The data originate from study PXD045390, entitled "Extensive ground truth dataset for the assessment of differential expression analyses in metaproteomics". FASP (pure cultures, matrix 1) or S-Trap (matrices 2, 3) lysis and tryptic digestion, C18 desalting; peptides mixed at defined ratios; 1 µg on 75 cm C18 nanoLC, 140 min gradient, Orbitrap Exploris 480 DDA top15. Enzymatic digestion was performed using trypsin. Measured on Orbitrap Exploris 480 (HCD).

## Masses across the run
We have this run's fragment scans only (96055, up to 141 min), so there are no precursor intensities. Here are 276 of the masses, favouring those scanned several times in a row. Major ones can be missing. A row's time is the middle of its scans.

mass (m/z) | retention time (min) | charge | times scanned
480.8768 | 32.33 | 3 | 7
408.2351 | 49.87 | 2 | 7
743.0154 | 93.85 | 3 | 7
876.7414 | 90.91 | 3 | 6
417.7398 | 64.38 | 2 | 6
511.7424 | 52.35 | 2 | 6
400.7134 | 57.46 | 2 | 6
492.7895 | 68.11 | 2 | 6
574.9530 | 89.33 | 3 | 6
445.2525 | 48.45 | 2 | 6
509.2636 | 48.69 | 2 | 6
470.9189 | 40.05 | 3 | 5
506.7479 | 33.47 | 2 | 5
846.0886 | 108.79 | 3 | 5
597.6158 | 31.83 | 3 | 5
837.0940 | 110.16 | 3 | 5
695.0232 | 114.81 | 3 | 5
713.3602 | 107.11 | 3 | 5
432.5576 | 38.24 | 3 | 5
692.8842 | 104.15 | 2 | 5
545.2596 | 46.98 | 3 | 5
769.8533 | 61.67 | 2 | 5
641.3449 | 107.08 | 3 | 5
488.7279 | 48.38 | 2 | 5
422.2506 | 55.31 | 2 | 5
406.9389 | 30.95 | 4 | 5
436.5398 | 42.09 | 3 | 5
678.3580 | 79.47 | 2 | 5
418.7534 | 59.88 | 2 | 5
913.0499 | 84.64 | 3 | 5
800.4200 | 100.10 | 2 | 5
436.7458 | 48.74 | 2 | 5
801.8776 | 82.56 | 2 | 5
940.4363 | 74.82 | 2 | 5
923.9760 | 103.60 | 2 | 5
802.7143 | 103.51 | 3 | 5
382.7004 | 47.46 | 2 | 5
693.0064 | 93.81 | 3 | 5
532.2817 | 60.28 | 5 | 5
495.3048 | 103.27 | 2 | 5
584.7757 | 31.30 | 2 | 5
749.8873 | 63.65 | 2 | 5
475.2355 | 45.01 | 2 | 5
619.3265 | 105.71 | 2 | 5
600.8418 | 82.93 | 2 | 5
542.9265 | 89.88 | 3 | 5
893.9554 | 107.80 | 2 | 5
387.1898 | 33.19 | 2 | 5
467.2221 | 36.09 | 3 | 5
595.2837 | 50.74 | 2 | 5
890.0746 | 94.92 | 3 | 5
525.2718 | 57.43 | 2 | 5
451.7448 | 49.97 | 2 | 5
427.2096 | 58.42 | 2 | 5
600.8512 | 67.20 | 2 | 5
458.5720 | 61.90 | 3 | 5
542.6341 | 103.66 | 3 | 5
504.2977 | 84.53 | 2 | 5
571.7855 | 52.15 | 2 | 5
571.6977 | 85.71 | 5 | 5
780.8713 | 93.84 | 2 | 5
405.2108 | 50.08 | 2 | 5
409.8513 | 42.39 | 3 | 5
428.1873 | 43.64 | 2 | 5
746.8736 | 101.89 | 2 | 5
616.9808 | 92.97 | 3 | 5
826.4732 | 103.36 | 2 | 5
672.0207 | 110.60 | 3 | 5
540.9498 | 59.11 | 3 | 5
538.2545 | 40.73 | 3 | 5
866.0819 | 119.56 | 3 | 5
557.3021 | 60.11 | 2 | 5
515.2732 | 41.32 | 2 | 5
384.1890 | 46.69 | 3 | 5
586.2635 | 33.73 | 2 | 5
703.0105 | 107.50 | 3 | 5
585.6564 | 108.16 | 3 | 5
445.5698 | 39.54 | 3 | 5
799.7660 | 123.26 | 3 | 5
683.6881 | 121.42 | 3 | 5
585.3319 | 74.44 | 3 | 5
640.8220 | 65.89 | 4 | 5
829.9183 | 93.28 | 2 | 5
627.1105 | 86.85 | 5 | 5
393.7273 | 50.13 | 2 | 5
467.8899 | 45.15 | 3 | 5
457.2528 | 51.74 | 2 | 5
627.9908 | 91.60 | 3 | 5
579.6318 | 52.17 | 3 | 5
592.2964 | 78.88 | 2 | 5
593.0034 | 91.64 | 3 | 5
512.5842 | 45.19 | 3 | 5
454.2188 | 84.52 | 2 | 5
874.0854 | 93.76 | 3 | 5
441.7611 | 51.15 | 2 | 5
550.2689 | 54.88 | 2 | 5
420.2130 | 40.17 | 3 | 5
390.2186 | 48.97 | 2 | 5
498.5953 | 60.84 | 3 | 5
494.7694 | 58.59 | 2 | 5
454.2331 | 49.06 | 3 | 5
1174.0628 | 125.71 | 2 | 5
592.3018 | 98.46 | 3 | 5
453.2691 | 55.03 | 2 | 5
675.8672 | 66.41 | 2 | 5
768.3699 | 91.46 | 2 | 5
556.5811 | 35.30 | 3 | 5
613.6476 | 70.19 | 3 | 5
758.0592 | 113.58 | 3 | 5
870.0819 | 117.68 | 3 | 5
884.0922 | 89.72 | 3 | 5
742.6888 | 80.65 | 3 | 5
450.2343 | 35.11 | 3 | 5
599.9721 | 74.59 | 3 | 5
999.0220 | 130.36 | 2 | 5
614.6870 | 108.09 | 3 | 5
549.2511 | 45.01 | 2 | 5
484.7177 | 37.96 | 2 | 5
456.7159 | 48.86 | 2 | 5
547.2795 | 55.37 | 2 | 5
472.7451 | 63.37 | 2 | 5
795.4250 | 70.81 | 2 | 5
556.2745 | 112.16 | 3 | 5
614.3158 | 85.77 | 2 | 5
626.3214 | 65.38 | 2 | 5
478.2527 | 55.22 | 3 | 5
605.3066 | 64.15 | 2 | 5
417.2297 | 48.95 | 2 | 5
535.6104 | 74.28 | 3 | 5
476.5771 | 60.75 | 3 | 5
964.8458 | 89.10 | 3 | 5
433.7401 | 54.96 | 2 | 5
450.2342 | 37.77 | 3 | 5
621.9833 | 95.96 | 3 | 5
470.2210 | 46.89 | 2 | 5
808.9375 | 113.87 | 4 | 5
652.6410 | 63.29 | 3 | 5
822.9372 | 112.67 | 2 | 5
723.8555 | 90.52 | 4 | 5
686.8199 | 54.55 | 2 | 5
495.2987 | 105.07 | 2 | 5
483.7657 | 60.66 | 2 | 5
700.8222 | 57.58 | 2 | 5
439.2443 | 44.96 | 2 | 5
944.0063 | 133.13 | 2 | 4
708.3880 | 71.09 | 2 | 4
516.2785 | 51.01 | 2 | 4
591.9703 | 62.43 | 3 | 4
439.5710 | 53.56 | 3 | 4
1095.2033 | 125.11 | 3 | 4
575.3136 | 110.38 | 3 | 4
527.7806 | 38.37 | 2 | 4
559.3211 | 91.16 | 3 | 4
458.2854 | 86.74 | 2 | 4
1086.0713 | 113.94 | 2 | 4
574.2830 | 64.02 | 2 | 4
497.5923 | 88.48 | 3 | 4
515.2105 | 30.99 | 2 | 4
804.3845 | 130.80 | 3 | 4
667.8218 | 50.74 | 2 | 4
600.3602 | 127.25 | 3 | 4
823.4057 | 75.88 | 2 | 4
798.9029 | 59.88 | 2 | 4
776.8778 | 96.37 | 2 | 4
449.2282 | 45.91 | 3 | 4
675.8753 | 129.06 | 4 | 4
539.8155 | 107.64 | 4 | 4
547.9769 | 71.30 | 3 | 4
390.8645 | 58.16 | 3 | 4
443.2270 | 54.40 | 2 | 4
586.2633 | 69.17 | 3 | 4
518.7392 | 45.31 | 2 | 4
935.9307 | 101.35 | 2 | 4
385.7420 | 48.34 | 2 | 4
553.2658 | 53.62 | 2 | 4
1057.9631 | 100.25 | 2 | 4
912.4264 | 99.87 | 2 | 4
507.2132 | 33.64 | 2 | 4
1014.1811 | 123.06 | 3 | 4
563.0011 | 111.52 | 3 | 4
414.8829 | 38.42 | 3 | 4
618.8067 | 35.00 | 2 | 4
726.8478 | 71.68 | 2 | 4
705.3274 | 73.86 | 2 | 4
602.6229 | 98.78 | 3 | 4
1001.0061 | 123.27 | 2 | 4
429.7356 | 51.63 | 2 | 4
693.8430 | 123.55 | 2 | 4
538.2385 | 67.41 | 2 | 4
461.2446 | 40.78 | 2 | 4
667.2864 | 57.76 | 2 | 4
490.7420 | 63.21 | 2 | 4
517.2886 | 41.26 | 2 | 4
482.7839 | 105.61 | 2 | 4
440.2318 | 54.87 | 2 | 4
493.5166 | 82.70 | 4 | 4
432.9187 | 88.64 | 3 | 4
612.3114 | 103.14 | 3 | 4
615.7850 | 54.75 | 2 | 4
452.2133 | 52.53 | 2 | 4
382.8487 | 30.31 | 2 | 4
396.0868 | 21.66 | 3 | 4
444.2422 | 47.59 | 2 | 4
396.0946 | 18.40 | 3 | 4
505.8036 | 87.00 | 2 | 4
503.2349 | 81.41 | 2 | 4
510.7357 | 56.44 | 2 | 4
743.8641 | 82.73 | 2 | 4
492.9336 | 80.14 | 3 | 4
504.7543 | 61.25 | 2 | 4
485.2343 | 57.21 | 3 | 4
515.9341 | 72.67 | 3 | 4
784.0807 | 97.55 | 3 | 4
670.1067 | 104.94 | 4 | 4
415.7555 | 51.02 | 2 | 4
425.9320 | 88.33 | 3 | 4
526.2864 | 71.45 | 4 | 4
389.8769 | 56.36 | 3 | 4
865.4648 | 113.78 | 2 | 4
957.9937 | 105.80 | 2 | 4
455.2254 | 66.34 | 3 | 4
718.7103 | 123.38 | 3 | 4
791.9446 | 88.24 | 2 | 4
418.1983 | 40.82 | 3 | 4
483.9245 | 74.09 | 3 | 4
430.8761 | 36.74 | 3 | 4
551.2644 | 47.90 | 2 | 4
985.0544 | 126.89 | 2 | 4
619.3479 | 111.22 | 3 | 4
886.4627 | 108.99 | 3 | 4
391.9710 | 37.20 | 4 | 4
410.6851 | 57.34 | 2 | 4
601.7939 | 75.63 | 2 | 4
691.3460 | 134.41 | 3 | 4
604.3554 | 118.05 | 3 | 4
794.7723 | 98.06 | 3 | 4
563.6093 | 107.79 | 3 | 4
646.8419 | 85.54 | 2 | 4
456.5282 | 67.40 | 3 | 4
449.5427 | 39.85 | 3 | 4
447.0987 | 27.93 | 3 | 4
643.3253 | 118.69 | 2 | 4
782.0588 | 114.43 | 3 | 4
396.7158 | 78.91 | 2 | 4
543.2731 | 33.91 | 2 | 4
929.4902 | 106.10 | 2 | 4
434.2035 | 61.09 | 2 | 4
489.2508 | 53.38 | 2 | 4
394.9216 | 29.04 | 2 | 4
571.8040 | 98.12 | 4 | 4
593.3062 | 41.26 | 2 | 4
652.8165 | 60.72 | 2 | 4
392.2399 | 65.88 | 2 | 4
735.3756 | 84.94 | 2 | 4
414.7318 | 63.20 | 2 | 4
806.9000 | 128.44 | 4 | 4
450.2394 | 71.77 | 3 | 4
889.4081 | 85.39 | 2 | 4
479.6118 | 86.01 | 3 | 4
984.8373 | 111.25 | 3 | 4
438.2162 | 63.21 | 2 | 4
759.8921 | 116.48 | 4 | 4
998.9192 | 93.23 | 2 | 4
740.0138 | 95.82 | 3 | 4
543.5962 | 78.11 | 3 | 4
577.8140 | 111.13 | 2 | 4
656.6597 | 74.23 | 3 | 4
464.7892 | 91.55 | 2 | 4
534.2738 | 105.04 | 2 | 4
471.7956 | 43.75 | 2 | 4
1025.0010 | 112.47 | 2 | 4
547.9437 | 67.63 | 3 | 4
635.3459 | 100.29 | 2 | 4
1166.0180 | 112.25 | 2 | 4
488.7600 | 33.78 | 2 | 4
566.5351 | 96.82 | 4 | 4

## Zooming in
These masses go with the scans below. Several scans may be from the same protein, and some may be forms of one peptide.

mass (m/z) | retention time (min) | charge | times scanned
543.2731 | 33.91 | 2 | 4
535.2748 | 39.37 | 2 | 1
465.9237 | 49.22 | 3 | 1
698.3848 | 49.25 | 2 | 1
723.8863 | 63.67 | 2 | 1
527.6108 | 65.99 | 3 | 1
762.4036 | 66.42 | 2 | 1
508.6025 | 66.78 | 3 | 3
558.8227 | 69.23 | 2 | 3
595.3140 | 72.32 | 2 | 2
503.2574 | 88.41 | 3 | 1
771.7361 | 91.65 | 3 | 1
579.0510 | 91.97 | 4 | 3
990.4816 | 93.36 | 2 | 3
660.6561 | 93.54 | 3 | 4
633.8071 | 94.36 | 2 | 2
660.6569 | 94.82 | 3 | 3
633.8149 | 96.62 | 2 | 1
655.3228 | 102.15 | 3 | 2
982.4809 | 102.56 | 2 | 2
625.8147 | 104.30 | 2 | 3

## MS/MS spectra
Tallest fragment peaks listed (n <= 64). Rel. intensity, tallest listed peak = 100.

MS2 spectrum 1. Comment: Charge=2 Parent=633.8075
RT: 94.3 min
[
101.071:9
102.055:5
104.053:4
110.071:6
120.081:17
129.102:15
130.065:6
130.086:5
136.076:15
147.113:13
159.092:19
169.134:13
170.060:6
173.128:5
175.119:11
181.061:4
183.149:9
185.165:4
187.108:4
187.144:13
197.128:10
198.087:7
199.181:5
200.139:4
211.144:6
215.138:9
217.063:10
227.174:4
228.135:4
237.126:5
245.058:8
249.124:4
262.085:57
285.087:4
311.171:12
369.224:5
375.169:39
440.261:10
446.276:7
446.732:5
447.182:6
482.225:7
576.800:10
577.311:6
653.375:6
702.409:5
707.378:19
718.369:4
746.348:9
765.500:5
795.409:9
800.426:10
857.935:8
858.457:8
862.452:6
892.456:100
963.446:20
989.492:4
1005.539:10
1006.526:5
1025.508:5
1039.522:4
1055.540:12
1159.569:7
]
Ranked matches:
1. M(+15.99)NLPGYEWLK, 90%
Source protein: Aldo-keto oxidoreductase (RL2280, Q1MGZ5, Rhizobium johnstonii)
Identified fragments:
102.055: E immonium
104.053: M immonium
129.102: y1-H2O
130.086: y1-NH3
136.076: Y immonium
147.113: y1
159.092: W immonium
183.149: internal LP-CO
198.087: b2-CH4SO
200.139: internal NL-CO
211.144: internal LP
228.135: internal NL
245.058: b2-NH3
262.085: b2
311.171: b3-CH4SO
375.169: b3
446.276: y3
446.732: y7++
746.348: internal PGYEWL
795.409: y6
892.456: y7
1005.539: y8
Probably co-isolated: YGAGVTVTGVTIQNVAPPR (3+, m/z 634.02): y1 175.119, y3 369.224, y4 440.261, y6 653.375, b11 1006.526

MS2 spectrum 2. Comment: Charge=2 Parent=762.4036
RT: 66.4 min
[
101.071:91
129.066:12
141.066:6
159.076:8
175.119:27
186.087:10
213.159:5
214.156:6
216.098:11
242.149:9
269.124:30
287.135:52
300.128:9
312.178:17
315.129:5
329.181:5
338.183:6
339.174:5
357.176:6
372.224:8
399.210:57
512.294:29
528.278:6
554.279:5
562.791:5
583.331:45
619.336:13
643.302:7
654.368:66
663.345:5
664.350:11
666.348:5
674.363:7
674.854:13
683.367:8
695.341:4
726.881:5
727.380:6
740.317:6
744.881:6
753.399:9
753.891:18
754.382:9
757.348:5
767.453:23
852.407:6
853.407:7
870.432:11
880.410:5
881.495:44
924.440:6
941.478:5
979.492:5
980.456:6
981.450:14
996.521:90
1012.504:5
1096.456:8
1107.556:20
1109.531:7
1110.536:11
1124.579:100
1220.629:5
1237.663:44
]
Ranked matches:
1. ASQLQDNLAALSHR, 99%
Source protein: Aldo-keto oxidoreductase (RL2280, Q1MGZ5, Rhizobium johnstonii)
Identified fragments:
101.071: Q immonium
141.066: b2-H2O
159.076: b2
175.119: y1
214.156: internal QL-CO
216.098: internal SQ
242.149: internal QL
269.124: b3-H2O
287.135: b3
312.178: y2
329.181: internal SQL
338.183: internal LSH
357.176: internal LQD
399.210: y3
512.294: y4
528.278: b5
554.279: y10-NH3++
562.791: y10++
583.331: y5
619.336: y11++
643.302: b6
654.368: y6
674.363: y12-H2O++
674.854: y12-NH3++
683.367: y12++
726.881: y13++
727.380: y13++ isotope
740.317: b7-NH3
753.399: prec-H2O++
753.891: prec-NH3++
757.348: b7
767.453: y7
853.407: b8-NH3
870.432: b8
881.495: y8
924.440: b9-NH3
979.492: y9-NH3
996.521: y9
1012.504: b10
1107.556: y10-NH3
1124.579: y10
1220.629: y11-NH3
1237.663: y11

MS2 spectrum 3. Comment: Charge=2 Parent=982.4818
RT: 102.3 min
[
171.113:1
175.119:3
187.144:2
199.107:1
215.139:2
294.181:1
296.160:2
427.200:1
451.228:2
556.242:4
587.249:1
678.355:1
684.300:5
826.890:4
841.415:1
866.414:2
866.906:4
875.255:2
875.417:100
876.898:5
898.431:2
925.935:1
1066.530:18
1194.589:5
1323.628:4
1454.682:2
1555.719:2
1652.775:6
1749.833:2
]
Ranked matches:
1. ITPPTMEQPQYNIFER, 99%
Source protein: Aldo-keto oxidoreductase (RL2280, Q1MGZ5, Rhizobium johnstonii)
Identified fragments:
171.113: internal TP-CO
175.119: y1
187.144: a2
199.107: internal TP
215.139: b2
294.181: b3-H2O
296.160: internal TPP
427.200: internal PPTM
451.228: y3
556.242: internal PPTME
587.249: internal PTMEQ
678.355: y5
684.300: internal PPTMEQ
826.890: y13++
841.415: y6
866.414: y14-H2O++
866.906: y14-NH3++
875.417: y14++
898.431: b8
925.935: y15++
1066.530: y8
1194.589: y9
1323.628: y10
1454.682: y11
1555.719: y12
1652.775: y13
1749.833: y14

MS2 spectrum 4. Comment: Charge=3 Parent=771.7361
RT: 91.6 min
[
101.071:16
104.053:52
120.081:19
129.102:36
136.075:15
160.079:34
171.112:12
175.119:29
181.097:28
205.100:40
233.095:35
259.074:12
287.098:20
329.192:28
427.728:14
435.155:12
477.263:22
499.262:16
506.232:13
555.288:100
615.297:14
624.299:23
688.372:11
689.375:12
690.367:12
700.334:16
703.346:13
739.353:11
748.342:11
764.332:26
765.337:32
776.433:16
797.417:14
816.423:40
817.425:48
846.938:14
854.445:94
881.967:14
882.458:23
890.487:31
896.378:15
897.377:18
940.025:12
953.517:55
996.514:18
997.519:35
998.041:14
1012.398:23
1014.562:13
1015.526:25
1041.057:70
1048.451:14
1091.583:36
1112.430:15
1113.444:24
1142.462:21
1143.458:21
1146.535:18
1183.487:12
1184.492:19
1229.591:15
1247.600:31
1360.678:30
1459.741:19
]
Ranked matches:
1. MTSDVLDRIDTIVGNKPEGPR, 99%
Source protein: Aldo-keto oxidoreductase (RL2280, Q1MGZ5, Rhizobium johnstonii)
Identified fragments:
104.053: M immonium
175.119: y1
205.100: a2
233.095: b2
329.192: y3
427.728: y8++
435.155: b4
477.263: y9++
555.288: y5
615.297: b11-H2O++
624.299: b11++
689.375: y13-H2O++
776.433: y14++
797.417: y7
854.445: y8
881.967: y16-NH3++
890.487: y16++
940.025: y17++
953.517: y9
1041.057: y19++
1091.583: y20++
1146.535: b10
1229.591: b11-H2O
1247.600: b11
1360.678: b12
1459.741: b13

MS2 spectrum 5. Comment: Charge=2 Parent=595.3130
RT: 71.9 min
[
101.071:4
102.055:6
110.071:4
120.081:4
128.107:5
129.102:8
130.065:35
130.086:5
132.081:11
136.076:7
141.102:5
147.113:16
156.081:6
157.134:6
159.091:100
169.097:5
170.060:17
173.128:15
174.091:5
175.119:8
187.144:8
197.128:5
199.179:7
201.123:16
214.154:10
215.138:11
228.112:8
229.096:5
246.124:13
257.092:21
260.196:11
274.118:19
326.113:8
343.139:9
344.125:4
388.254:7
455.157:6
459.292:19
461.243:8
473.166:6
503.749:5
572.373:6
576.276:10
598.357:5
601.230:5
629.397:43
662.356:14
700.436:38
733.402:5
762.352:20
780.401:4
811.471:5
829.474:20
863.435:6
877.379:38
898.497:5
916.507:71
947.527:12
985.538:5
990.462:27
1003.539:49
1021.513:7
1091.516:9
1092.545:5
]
Ranked matches:
1. WSSEAGLAQLK, 99%
Source protein: Aldo-keto oxidoreductase (RL2280, Q1MGZ5, Rhizobium johnstonii)
Identified fragments:
101.071: Q immonium
102.055: E immonium
129.102: y1-H2O
130.086: y1-NH3
147.113: y1
159.091: W immonium
246.124: a2
260.196: y2
274.118: b2
343.139: b3-H2O
388.254: y3
459.292: y4
572.373: y5
629.397: y6
700.436: y7
811.471: y8-H2O
829.474: y8
898.497: y9-H2O
916.507: y9
1003.539: y10
Probably co-isolated: VTIDWDTGQR (2+, m/z 595.79): y1 175.119, b2 201.123, y4 461.243, y5 576.276, y6 762.352, y7 877.379, y8 990.462, y9 1091.516

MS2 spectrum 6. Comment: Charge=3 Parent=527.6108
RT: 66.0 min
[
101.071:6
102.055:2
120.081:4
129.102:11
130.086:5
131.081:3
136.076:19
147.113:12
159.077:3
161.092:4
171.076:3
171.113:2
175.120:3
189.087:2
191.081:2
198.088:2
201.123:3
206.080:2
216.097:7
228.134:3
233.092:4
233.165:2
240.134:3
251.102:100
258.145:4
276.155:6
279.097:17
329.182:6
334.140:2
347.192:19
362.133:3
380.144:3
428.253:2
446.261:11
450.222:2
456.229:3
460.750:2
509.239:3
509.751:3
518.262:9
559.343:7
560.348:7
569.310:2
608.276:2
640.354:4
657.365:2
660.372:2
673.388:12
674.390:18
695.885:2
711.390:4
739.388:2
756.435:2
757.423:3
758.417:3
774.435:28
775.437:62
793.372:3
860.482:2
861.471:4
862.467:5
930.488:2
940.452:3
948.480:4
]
Ranked matches:
1. ASQLQDNLAALSH(+57.02)R, 40%
2. TSPYAFQGLGLEGLK, 20%
More than one peptide fits the precursor and some of the fragments.
Source protein: Aldo-keto oxidoreductase (RL2280, Q1MGZ5, Rhizobium johnstonii), if the peptide is right
Identified fragments, assuming the first:
101.071: Q immonium
131.081: a2
159.077: b2
175.120: y1
276.155: y4-H2O++
347.192: y6-H2O++
456.229: y3
460.750: y8-H2O++
518.262: y9-H2O++
569.310: y4
640.354: y5
711.390: y6

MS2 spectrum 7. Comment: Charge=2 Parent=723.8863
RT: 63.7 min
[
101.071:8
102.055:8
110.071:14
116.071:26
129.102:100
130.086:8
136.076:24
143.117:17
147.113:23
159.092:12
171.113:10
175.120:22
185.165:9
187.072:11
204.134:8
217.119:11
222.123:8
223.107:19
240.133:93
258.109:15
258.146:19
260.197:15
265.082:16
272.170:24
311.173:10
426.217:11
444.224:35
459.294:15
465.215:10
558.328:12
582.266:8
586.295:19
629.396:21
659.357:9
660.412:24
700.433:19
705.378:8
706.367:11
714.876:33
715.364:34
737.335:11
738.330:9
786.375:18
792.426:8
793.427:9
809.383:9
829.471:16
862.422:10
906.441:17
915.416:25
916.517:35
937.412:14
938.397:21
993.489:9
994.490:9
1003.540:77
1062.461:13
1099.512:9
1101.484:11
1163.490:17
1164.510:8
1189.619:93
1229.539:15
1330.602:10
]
Against scan 5, this peptide measures about 257.15 Da heavier. Shared peaks include scan 5's y1, y2, y4, y6, y7, y8, y9 and y10.
Ranked matches:
1. EKWSSEAGLAQLK, 99%
Source protein: Aldo-keto oxidoreductase (RL2280, Q1MGZ5, Rhizobium johnstonii)
Identified fragments:
101.071: Q immonium
102.055: a1
129.102: y1-H2O
130.086: y1-NH3
143.117: internal GL-CO
147.113: y1
159.092: W immonium
171.113: internal GL
240.133: b2-H2O
258.109: internal EAG
258.146: b2
260.197: y2
426.217: b3-H2O
444.224: b3
459.294: y4
629.396: y6
659.357: y12++
700.433: y7
714.876: prec-H2O++
715.364: prec-NH3++
829.471: y8
916.517: y9
1003.540: y10
1189.619: y11

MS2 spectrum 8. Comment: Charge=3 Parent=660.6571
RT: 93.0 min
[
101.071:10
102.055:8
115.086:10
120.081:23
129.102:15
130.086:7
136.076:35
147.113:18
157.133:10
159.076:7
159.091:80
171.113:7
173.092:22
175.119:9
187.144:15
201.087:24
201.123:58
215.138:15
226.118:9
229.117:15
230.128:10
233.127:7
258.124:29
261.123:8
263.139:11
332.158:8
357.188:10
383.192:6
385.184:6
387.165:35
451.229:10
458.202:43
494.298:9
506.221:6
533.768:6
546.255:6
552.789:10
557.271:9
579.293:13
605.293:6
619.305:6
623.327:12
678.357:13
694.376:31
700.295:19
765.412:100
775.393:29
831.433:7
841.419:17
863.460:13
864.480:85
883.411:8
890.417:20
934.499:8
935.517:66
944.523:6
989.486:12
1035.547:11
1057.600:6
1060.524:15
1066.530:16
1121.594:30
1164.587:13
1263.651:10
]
Compared with scan 3, the neutral mass is about 16.00 Da heavier. The peaks in common include that scan's b2, y1, y3, y5, y6 and y8. Shifted by that mass, divided by the ion's charge: scan 3's y14++ to 883.411.
Ranked matches:
1. ITPPTM(+15.99)EQPQYNIFER, 90%
Source protein: Aldo-keto oxidoreductase (RL2280, Q1MGZ5, Rhizobium johnstonii)
Identified fragments:
101.071: Q immonium
102.055: E immonium
120.081: F immonium
136.076: Y immonium
175.119: y1
187.144: a2
215.138: b2
226.118: y3++
451.229: y3
533.768: y8++
678.357: y5
841.419: y6
883.411: y14++
1066.530: y8
Probably co-isolated: AEWAVAAEYAIK (2+, m/z 661.34): y1 147.113, b2 201.087, b3 387.165, b4 458.202, y4 494.298, b5 557.271, y6 694.376, y7 765.412, y8 864.480, y9 935.517, y10 1121.594

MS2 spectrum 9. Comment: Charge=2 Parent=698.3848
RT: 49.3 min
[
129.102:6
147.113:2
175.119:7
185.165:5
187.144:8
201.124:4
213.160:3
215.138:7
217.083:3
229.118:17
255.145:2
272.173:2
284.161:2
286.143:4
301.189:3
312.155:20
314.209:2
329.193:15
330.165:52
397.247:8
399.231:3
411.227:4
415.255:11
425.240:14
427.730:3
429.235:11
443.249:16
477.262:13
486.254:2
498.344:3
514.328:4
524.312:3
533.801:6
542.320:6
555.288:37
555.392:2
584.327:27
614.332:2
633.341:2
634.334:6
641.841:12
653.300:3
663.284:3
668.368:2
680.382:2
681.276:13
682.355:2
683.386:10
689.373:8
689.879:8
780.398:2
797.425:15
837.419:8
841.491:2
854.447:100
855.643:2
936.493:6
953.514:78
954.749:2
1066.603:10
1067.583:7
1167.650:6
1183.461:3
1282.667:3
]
Against scan 4, the neutral mass is about 917.43 Da lighter. The peaks in common include that scan's y1, y3, y5, y7, y8, y8++, y9 and y9++. Moved by the same mass: scan 4's b11 to 330.165 (b3 here), b12 to 443.249 (b4 here), b13 to 542.320 (b5 here).
Ranked matches:
1. IDTIVGNKPEGPR, 99%
Source protein: Aldo-keto oxidoreductase (RL2280, Q1MGZ5, Rhizobium johnstonii)
Identified fragments:
175.119: y1
185.165: internal IV-CO
187.144: internal TI-CO
201.124: a2
213.160: internal IV
215.138: internal TI
217.083: internal DT
229.118: b2
255.145: y2-NH3
272.173: y2
312.155: b3-H2O
314.209: internal TIV
329.193: y3
330.165: b3
415.255: a4
425.240: b4-H2O
427.730: y8++
429.235: internal DTIV
443.249: b4
477.262: y9++
524.312: b5-H2O
533.801: y10++
542.320: b5
555.288: y5
584.327: y11++
641.841: y12++
683.386: y6
689.373: prec-H2O++
689.879: prec-NH3++
780.398: y7-NH3
797.425: y7
837.419: y8-NH3
854.447: y8
936.493: y9-NH3
953.514: y9
1066.603: y10
1067.583: b10
1167.650: y11
1282.667: y12

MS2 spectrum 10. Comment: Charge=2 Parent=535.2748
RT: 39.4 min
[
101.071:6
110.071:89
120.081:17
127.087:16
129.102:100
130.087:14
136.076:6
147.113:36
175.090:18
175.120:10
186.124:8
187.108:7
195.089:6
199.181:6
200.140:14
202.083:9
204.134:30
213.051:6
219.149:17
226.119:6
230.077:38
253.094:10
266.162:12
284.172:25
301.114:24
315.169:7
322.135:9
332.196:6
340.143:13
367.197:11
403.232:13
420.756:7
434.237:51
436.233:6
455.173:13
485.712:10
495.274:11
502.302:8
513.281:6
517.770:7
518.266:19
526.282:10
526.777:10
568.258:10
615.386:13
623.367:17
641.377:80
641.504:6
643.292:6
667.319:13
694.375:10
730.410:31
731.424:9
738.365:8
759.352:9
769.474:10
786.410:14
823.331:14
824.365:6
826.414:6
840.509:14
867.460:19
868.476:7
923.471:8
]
Ranked matches:
1. AMHDLVAQGK, 99%
Source protein: Aldo-keto oxidoreductase (RL2280, Q1MGZ5, Rhizobium johnstonii)
Identified fragments:
101.071: Q immonium
110.071: H immonium
129.102: y1-H2O
130.087: y1-NH3
147.113: y1
175.090: a2
186.124: y2-H2O
187.108: y2-NH3
204.134: y2
315.169: y3-NH3
322.135: b3-H2O
332.196: y3
340.143: b3
403.232: y4
434.237: y8++
455.173: b4
502.302: y5
568.258: b5
615.386: y6
667.319: b6
730.410: y7
738.365: b7
867.460: y8

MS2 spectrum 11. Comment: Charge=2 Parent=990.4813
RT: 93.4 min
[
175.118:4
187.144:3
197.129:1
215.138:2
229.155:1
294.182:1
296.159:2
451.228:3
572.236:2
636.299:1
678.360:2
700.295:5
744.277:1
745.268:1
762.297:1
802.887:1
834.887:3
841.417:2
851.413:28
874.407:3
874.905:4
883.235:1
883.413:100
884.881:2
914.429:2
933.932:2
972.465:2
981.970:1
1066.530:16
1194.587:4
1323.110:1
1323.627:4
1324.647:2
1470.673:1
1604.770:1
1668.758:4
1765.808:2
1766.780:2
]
The same neutral mass as scan 8, in a different charge state and at about the same time. The peaks in common include that scan's b2, y1, y3, y5, y6, y8 and y14++.
Ranked matches:
1. ITPPTM(+15.99)EQPQYNIFER, 99%
Source protein: Aldo-keto oxidoreductase (RL2280, Q1MGZ5, Rhizobium johnstonii)
Identified fragments:
175.118: y1
187.144: a2
197.129: b2-H2O
215.138: b2
294.182: b3-H2O
296.159: internal TPP
451.228: y3
572.236: internal PPTM(+15.99)E
678.360: y5
700.295: internal PPTM(+15.99)EQ
802.887: y13-CH4SO++
834.887: y13++
841.417: y6
851.413: y14-CH4SO++
874.407: y14-H2O++
874.905: y14-NH3++
883.413: y14++
914.429: b8
933.932: y15++
981.970: prec-NH3++
1066.530: y8
1194.587: y9
1323.627: y10
1470.673: y11
1604.770: y13-CH4SO
1668.758: y13
1765.808: y14

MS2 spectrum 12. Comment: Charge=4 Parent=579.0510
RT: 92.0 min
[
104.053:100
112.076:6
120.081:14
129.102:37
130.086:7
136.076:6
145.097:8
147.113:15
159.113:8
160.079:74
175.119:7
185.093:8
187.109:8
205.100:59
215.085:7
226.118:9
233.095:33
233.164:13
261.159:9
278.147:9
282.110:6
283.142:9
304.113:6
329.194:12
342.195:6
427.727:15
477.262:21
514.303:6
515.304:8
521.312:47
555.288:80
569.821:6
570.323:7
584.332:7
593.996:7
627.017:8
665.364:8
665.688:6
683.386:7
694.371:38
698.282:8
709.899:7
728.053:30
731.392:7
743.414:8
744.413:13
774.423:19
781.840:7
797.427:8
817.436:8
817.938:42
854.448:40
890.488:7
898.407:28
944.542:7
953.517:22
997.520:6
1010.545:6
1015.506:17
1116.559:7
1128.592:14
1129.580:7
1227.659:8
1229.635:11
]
The same neutral mass as scan 4, at another charge and at about the same time. Shared peaks include scan 4's y3, y5, y7, y8, y8++, y9, y9++ and y16++.
Ranked matches:
1. MTSDVLDRIDTIVGNKPEGPR, 99%
Source protein: Aldo-keto oxidoreductase (RL2280, Q1MGZ5, Rhizobium johnstonii)
Identified fragments:
104.053: M immonium
175.119: y1
205.100: a2
215.085: b2-H2O
233.095: b2
278.147: y5++
304.113: internal TSD
329.194: y3
342.195: y6++
427.727: y8++
477.262: y9++
555.288: y5
584.332: y11++
593.996: y16+++
627.017: y17+++
665.364: y18+++
683.386: y6
694.371: y19+++
728.053: y20+++
797.427: y7
854.448: y8
890.488: y16++
953.517: y9

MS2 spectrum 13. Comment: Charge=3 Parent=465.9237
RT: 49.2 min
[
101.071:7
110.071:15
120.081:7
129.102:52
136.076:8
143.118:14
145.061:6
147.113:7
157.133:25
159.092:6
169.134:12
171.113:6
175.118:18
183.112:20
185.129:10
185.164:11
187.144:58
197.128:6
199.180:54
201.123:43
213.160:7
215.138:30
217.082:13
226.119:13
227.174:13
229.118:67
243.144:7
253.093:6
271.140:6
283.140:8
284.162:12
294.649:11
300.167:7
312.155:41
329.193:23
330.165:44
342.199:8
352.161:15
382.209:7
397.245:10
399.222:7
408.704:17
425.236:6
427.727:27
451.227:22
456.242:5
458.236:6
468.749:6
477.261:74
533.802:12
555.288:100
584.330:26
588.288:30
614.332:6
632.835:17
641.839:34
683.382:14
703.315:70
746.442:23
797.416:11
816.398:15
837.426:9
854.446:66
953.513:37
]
The same neutral mass as scan 9, at another charge and at about the same time. Recurring here: scan 9's y6, y8, y8++, y9, y9++, y10++, y11++ and y12++.
Ranked matches:
1. IDTIVGNKPEGPR, 99%
Source protein: Aldo-keto oxidoreductase (RL2280, Q1MGZ5, Rhizobium johnstonii)
Identified fragments:
175.118: y1
185.164: internal IV-CO
187.144: internal TI-CO
197.128: internal TI-H2O
201.123: a2
213.160: internal IV
215.138: internal TI
217.082: internal DT
229.118: b2
243.144: internal NK
271.140: internal VGN
300.167: internal GNK
312.155: b3-H2O
329.193: y3
330.165: b3
425.236: b4-H2O
427.727: y8++
458.236: y4
468.749: y9-NH3++
477.261: y9++
533.802: y10++
555.288: y5
584.330: y11++
632.835: y12-H2O++
641.839: y12++
683.382: y6
837.426: y8-NH3
854.446: y8
953.513: y9
Probably co-isolated: LLDHFER (2+, m/z 465.24): b2 227.174, b3 342.199, y3 451.227, y4 588.288, y5 703.315, y6 816.398

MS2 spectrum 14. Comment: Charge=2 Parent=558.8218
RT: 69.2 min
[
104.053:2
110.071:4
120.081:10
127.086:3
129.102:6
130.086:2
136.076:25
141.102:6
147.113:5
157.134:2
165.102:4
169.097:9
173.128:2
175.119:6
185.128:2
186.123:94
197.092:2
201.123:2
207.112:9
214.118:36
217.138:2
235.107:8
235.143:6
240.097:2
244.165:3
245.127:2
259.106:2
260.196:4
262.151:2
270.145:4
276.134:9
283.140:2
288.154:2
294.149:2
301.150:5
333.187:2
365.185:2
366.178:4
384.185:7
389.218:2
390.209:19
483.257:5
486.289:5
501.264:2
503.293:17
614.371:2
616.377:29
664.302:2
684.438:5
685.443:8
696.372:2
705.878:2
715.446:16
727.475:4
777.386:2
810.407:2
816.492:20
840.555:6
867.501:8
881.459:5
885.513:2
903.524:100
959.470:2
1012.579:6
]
Ranked matches:
1. NVSTVILGASR, 99%
Source protein: Aldo-keto oxidoreductase (RL2280, Q1MGZ5, Rhizobium johnstonii)
Identified fragments:
173.128: internal TV-CO
175.119: y1
186.123: a2
197.092: b2-NH3
201.123: internal TV
214.118: b2
245.127: y2-NH3
262.151: y2
270.145: internal VST-H2O
283.140: b3-H2O
288.154: internal VST
301.150: b3
333.187: y3
384.185: b4-H2O
390.209: y4
483.257: b5-H2O
501.264: b5
503.293: y5
616.377: y6
715.446: y7
816.492: y8
885.513: y9-H2O
903.524: y9

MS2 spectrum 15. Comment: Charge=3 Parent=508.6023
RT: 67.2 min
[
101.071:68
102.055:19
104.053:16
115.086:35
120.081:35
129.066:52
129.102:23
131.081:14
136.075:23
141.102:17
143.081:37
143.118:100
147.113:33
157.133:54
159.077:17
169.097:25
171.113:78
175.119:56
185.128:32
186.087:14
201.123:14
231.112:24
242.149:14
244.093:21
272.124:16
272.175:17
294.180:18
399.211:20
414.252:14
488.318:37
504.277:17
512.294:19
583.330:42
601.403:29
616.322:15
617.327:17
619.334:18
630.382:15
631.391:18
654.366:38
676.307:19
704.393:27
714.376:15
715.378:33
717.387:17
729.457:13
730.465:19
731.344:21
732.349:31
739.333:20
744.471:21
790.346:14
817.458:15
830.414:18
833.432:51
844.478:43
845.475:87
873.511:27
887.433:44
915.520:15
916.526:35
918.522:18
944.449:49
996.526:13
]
Same neutral mass as scan 2, in a different charge state. Recurring here: scan 2's b2, y1, y3, y4, y5, y6, y9 and y11++.
Ranked matches:
1. ASQLQDNLAALSHR, 90%
Source protein: Aldo-keto oxidoreductase (RL2280, Q1MGZ5, Rhizobium johnstonii)
Identified fragments:
101.071: Q immonium
131.081: a2
159.077: b2
175.119: y1
399.211: y3
512.294: y4
583.330: y5
619.334: y11++
654.366: y6
739.333: b7-H2O
996.526: y9
Probably co-isolated: VADQITVLR (2+, m/z 507.80): b2 171.113, y4 488.318, y5 601.403, y6 729.457, y8 915.520

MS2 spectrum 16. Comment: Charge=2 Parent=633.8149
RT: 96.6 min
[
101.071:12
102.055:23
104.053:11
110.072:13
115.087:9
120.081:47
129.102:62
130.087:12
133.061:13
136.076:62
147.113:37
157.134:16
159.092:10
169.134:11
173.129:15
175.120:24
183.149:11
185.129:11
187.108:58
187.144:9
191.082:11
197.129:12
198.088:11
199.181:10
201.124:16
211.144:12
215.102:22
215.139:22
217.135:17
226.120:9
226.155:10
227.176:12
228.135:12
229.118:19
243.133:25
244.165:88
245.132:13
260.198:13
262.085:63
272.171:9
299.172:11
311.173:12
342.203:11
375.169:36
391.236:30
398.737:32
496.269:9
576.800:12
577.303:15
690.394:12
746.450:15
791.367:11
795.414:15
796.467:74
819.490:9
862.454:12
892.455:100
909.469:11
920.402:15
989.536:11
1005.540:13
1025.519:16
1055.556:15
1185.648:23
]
The same precursor as scan 1, but 2 min later. Recurring here: scan 1's b2, b3, y1, y6, y7 and y8.
Ranked matches:
1. M(+15.99)NLPGYEWLK, 99%
Source protein: Aldo-keto oxidoreductase (RL2280, Q1MGZ5, Rhizobium johnstonii)
Identified fragments:
102.055: E immonium
104.053: M immonium
129.102: y1-H2O
130.087: y1-NH3
136.076: Y immonium
147.113: y1
159.092: W immonium
198.088: b2-CH4SO
260.198: y2
262.085: b2
311.173: b3-CH4SO
375.169: b3
795.414: y6
892.455: y7
1005.540: y8

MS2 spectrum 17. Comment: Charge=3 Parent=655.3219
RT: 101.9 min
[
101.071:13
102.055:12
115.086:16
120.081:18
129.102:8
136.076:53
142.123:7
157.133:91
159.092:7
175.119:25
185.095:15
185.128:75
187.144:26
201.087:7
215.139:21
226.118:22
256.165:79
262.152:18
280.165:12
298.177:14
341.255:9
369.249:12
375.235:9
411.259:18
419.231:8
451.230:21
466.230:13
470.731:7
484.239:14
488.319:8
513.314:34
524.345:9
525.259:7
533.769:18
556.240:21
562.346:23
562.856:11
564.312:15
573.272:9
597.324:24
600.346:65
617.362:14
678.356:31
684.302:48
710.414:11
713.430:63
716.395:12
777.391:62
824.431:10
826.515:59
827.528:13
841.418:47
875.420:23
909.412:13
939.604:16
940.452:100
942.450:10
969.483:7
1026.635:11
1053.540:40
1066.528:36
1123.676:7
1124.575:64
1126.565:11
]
The same neutral mass as scan 3, in a different charge state and at about the same time. Recurring here: that scan's b2, y1, y3, y5, y6, y8 and y14++.
Ranked matches:
1. ITPPTMEQPQYNIFER, 99%
Source protein: Aldo-keto oxidoreductase (RL2280, Q1MGZ5, Rhizobium johnstonii)
Identified fragments:
101.071: Q immonium
102.055: E immonium
120.081: F immonium
136.076: Y immonium
175.119: y1
187.144: a2
215.139: b2
226.118: y3++
451.230: y3
525.259: y8-NH3++
533.769: y8++
556.240: internal PPTME
564.312: y4
678.356: y5
684.302: internal PPTMEQ
841.418: y6
875.420: y14++
969.483: y7
1066.528: y8
Probably co-isolated: AIALYC(+57.02)ELISR (2+, m/z 654.85): b2 185.128, b3 256.165, y2 262.152, b4 369.249, y3 375.235, y4 488.319, y5 617.362, y6 777.391, y7 940.452, y8 1053.540, y9 1124.575

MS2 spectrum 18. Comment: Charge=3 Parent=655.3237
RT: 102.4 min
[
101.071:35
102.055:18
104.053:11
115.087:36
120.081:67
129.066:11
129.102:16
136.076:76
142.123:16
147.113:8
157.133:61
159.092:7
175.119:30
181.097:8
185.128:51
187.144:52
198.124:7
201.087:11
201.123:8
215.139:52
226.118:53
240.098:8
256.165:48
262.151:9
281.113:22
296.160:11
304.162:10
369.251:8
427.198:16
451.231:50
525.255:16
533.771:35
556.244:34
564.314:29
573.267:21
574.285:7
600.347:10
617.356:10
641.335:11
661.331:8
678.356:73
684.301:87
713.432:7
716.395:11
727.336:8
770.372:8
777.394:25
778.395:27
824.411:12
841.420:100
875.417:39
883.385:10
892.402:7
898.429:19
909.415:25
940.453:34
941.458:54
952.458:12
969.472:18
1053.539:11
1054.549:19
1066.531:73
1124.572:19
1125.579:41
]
The same neutral mass as scan 3, at another charge and at about the same time. The peaks in common include that scan's b2, b8, y1, y3, y5, y6, y8 and y14++.
Ranked matches:
1. ITPPTMEQPQYNIFER, 99%
Source protein: Aldo-keto oxidoreductase (RL2280, Q1MGZ5, Rhizobium johnstonii)
Identified fragments:
101.071: Q immonium
102.055: E immonium
104.053: M immonium
120.081: F immonium
136.076: Y immonium
175.119: y1
187.144: a2
215.139: b2
226.118: y3++
296.160: internal TPP
304.162: y2
427.198: internal PPTM
451.231: y3
525.255: y8-NH3++
533.771: y8++
556.244: internal PPTME
564.314: y4
641.335: b6
661.331: y5-NH3
678.356: y5
684.301: internal PPTMEQ
770.372: b7
841.420: y6
875.417: y14++
898.429: b8
952.458: y7-NH3
969.472: y7
1066.531: y8
Probably co-isolated: AIALYC(+57.02)ELISR (2+, m/z 654.85): b2 185.128, b3 256.165, y2 262.151, b4 369.251, y6 777.394, y7 940.453, y8 1053.539, y9 1124.572

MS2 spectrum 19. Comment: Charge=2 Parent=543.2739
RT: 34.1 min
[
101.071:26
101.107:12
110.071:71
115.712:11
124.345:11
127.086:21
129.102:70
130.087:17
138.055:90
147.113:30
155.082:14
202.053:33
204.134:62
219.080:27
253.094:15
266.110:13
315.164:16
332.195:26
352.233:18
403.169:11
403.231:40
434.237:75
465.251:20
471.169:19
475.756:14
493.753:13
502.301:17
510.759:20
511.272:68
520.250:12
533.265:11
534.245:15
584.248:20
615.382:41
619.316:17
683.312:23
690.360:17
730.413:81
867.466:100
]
Against scan 10, this peptide measures about 16.00 Da heavier. Shared peaks include scan 10's y2, y3, y4, y5, y6, y7, y8 and y8++. Shifted by that mass: that scan's b4 to 471.169, b5 to 584.248, b6 to 683.312.
Ranked matches:
1. AM(+15.99)HDLVAQGK, 99%
Source protein: Aldo-keto oxidoreductase (RL2280, Q1MGZ5, Rhizobium johnstonii)
Identified fragments:
101.071: Q immonium
101.107: K immonium
110.071: H immonium
129.102: y1-H2O
130.087: y1-NH3
147.113: y1
155.082: b2-CH4SO
204.134: y2
219.080: b2
253.094: internal HD
315.164: y3-NH3
332.195: y3
403.231: y4
434.237: y8++
471.169: b4
502.301: y5
511.272: prec-CH4SO++
520.250: b5-CH4SO
584.248: b5
615.382: y6
619.316: b6-CH4SO
683.312: b6
690.360: b7-CH4SO
730.413: y7
867.466: y8

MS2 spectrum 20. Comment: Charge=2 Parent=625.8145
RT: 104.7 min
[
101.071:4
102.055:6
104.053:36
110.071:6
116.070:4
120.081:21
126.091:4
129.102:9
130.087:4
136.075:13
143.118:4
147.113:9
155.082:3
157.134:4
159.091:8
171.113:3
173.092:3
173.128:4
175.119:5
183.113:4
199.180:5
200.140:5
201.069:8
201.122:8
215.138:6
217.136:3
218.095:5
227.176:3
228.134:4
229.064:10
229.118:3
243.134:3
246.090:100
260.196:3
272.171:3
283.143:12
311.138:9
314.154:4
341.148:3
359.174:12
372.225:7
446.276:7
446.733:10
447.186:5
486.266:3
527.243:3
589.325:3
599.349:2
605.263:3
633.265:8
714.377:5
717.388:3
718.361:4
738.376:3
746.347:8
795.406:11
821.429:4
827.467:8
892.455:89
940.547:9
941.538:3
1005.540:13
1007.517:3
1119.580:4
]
Against scan 1, this peptide measures about 15.99 Da lighter. Recurring here: scan 1's y1, y3, y6, y7, y7++ and y8. Moved by the same mass: scan 1's b3 to 359.174.
Ranked matches:
1. MNLPGYEWLK, 99%
Source protein: Aldo-keto oxidoreductase (RL2280, Q1MGZ5, Rhizobium johnstonii)
Identified fragments:
102.055: E immonium
104.053: M immonium
129.102: y1-H2O
130.087: y1-NH3
136.075: Y immonium
147.113: y1
155.082: internal PG
159.091: W immonium
200.140: internal NL-CO
218.095: a2
228.134: internal NL
229.064: b2-NH3
246.090: b2
260.196: y2
359.174: b3
446.276: y3
446.733: y7++
447.186: internal PGYE
633.265: internal PGYEW
738.376: y5
746.347: internal PGYEWL
795.406: y6
892.455: y7
1005.540: y8
1119.580: y9

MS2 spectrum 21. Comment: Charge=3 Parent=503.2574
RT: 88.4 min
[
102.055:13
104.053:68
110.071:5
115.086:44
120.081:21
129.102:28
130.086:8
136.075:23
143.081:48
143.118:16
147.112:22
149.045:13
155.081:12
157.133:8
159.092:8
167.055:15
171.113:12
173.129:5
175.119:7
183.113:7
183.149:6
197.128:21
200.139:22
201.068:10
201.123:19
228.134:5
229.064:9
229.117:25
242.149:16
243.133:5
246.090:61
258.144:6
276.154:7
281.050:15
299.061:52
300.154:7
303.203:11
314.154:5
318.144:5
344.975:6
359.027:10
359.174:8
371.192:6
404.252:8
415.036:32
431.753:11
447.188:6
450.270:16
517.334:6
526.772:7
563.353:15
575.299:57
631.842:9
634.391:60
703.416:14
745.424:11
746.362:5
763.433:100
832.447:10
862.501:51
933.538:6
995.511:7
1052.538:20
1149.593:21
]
Compared with scan 20, the neutral mass is about 257.14 Da heavier. Shared peaks include that scan's b2, b3 and y1. Shifted by that mass: scan 20's y2 to 517.334 (y4 here), y3 to 703.416 (y5 here), y5 to 995.511 (y7 here), y6 to 1052.538 (y8 here), y7 to 1149.593 (y9 here).
Ranked matches:
1. MNLPGYEWLKEK, 99%
Source protein: Aldo-keto oxidoreductase (RL2280, Q1MGZ5, Rhizobium johnstonii)
Identified fragments:
102.055: E immonium
104.053: M immonium
129.102: y1-H2O
130.086: y1-NH3
136.075: Y immonium
147.112: y1
159.092: W immonium
229.064: b2-NH3
246.090: b2
258.144: y2-H2O
276.154: y2
318.144: internal PGY
359.174: b3
404.252: y3
447.188: internal PGYE
517.334: y4
526.772: y8++
575.299: y9++
631.842: y10++
703.416: y5
832.447: y6
995.511: y7
1052.538: y8
1149.593: y9
Probably co-isolated: AAVEALFGVK (2+, m/z 502.79): b2 143.081, b3 242.149, y3 303.203, b4 371.192, y4 450.270, y5 563.353, y6 634.391, y7 763.433, y8 862.501, y9 933.538

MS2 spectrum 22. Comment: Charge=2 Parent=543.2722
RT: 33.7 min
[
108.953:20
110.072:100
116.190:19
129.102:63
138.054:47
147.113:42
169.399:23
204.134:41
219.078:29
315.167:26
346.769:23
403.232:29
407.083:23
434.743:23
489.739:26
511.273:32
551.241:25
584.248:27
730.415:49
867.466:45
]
Same precursor as scan 19 and at about the same time. The peaks in common include that scan's b2, b5, y1, y2, y4, y7 and y8.
Ranked matches:
1. AM(+15.99)HDLVAQGK, 99%
Source protein: Aldo-keto oxidoreductase (RL2280, Q1MGZ5, Rhizobium johnstonii)
Identified fragments:
110.072: H immonium
129.102: y1-H2O
147.113: y1
204.134: y2
219.078: b2
315.167: y3-NH3
403.232: y4
511.273: prec-CH4SO++
584.248: b5
730.415: y7
867.466: y8

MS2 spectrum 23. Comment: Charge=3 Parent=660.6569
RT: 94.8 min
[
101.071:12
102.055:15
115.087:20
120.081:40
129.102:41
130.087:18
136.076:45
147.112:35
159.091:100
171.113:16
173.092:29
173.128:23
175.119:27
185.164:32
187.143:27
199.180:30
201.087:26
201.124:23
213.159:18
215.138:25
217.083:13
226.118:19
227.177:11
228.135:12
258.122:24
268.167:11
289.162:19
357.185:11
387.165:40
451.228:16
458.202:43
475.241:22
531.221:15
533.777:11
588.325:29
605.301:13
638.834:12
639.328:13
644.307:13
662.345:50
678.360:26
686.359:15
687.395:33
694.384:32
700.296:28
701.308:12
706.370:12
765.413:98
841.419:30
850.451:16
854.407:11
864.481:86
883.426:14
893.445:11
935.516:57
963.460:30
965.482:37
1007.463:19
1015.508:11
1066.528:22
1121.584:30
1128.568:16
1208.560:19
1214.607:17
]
Same precursor as scan 8, but 2 min later. Recurring here: that scan's b2, y1, y3, y3++, y5, y6 and y8.
Ranked matches:
1. ITPPTM(+15.99)EQPQYNIFER, 90%
Source protein: Aldo-keto oxidoreductase (RL2280, Q1MGZ5, Rhizobium johnstonii)
Identified fragments:
101.071: Q immonium
102.055: E immonium
120.081: F immonium
136.076: Y immonium
175.119: y1
187.143: a2
215.138: b2
226.118: y3++
451.228: y3
678.360: y5
841.419: y6
1066.528: y8

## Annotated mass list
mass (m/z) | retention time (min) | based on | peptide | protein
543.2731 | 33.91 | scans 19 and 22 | AM(+15.99)HDLVAQGK | Aldo-keto oxidoreductase (Q1MGZ5)
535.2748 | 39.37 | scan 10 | AMHDLVAQGK | Aldo-keto oxidoreductase (Q1MGZ5)
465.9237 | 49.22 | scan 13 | IDTIVGNKPEGPR | Aldo-keto oxidoreductase (Q1MGZ5)
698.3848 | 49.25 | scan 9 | IDTIVGNKPEGPR | Aldo-keto oxidoreductase (Q1MGZ5)
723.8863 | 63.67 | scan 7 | EKWSSEAGLAQLK | Aldo-keto oxidoreductase (Q1MGZ5)
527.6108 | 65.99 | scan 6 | ASQLQDNLAALSH(+57.02)R (only a guess) | Aldo-keto oxidoreductase (Q1MGZ5), if the peptide is right
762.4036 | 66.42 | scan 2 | ASQLQDNLAALSHR | Aldo-keto oxidoreductase (Q1MGZ5)
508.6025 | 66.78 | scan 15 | ASQLQDNLAALSHR | Aldo-keto oxidoreductase (Q1MGZ5)
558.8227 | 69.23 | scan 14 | NVSTVILGASR | Aldo-keto oxidoreductase (Q1MGZ5)
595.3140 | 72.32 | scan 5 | WSSEAGLAQLK | Aldo-keto oxidoreductase (Q1MGZ5)
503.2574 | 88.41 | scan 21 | MNLPGYEWLKEK | Aldo-keto oxidoreductase (Q1MGZ5)
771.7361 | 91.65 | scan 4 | MTSDVLDRIDTIVGNKPEGPR | Aldo-keto oxidoreductase (Q1MGZ5)
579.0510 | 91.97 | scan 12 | MTSDVLDRIDTIVGNKPEGPR | Aldo-keto oxidoreductase (Q1MGZ5)
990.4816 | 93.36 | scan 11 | ITPPTM(+15.99)EQPQYNIFER | Aldo-keto oxidoreductase (Q1MGZ5)
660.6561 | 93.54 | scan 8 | ITPPTM(+15.99)EQPQYNIFER | Aldo-keto oxidoreductase (Q1MGZ5)
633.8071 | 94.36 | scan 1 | M(+15.99)NLPGYEWLK | Aldo-keto oxidoreductase (Q1MGZ5)
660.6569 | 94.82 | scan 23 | ITPPTM(+15.99)EQPQYNIFER | Aldo-keto oxidoreductase (Q1MGZ5)
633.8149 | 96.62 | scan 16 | M(+15.99)NLPGYEWLK | Aldo-keto oxidoreductase (Q1MGZ5)
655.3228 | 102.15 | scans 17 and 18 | ITPPTMEQPQYNIFER | Aldo-keto oxidoreductase (Q1MGZ5)
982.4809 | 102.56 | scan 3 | ITPPTMEQPQYNIFER | Aldo-keto oxidoreductase (Q1MGZ5)
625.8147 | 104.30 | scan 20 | MNLPGYEWLK | Aldo-keto oxidoreductase (Q1MGZ5)

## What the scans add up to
- Scans 1, 2, 3, 4, 5, 7, 8, 9, 10, 11, 12, 13, 14, 15, 16, 17, 18, 19, 20, 21, 22 and 23: 10 peptides of Aldo-keto oxidoreductase (RL2280, Q1MGZ5, Rhizobium johnstonii). These scans cover residues 138-147, 173-188, 231-253, 282-306 and 309-329 of its 331 residues. Scan 6 may belong here too.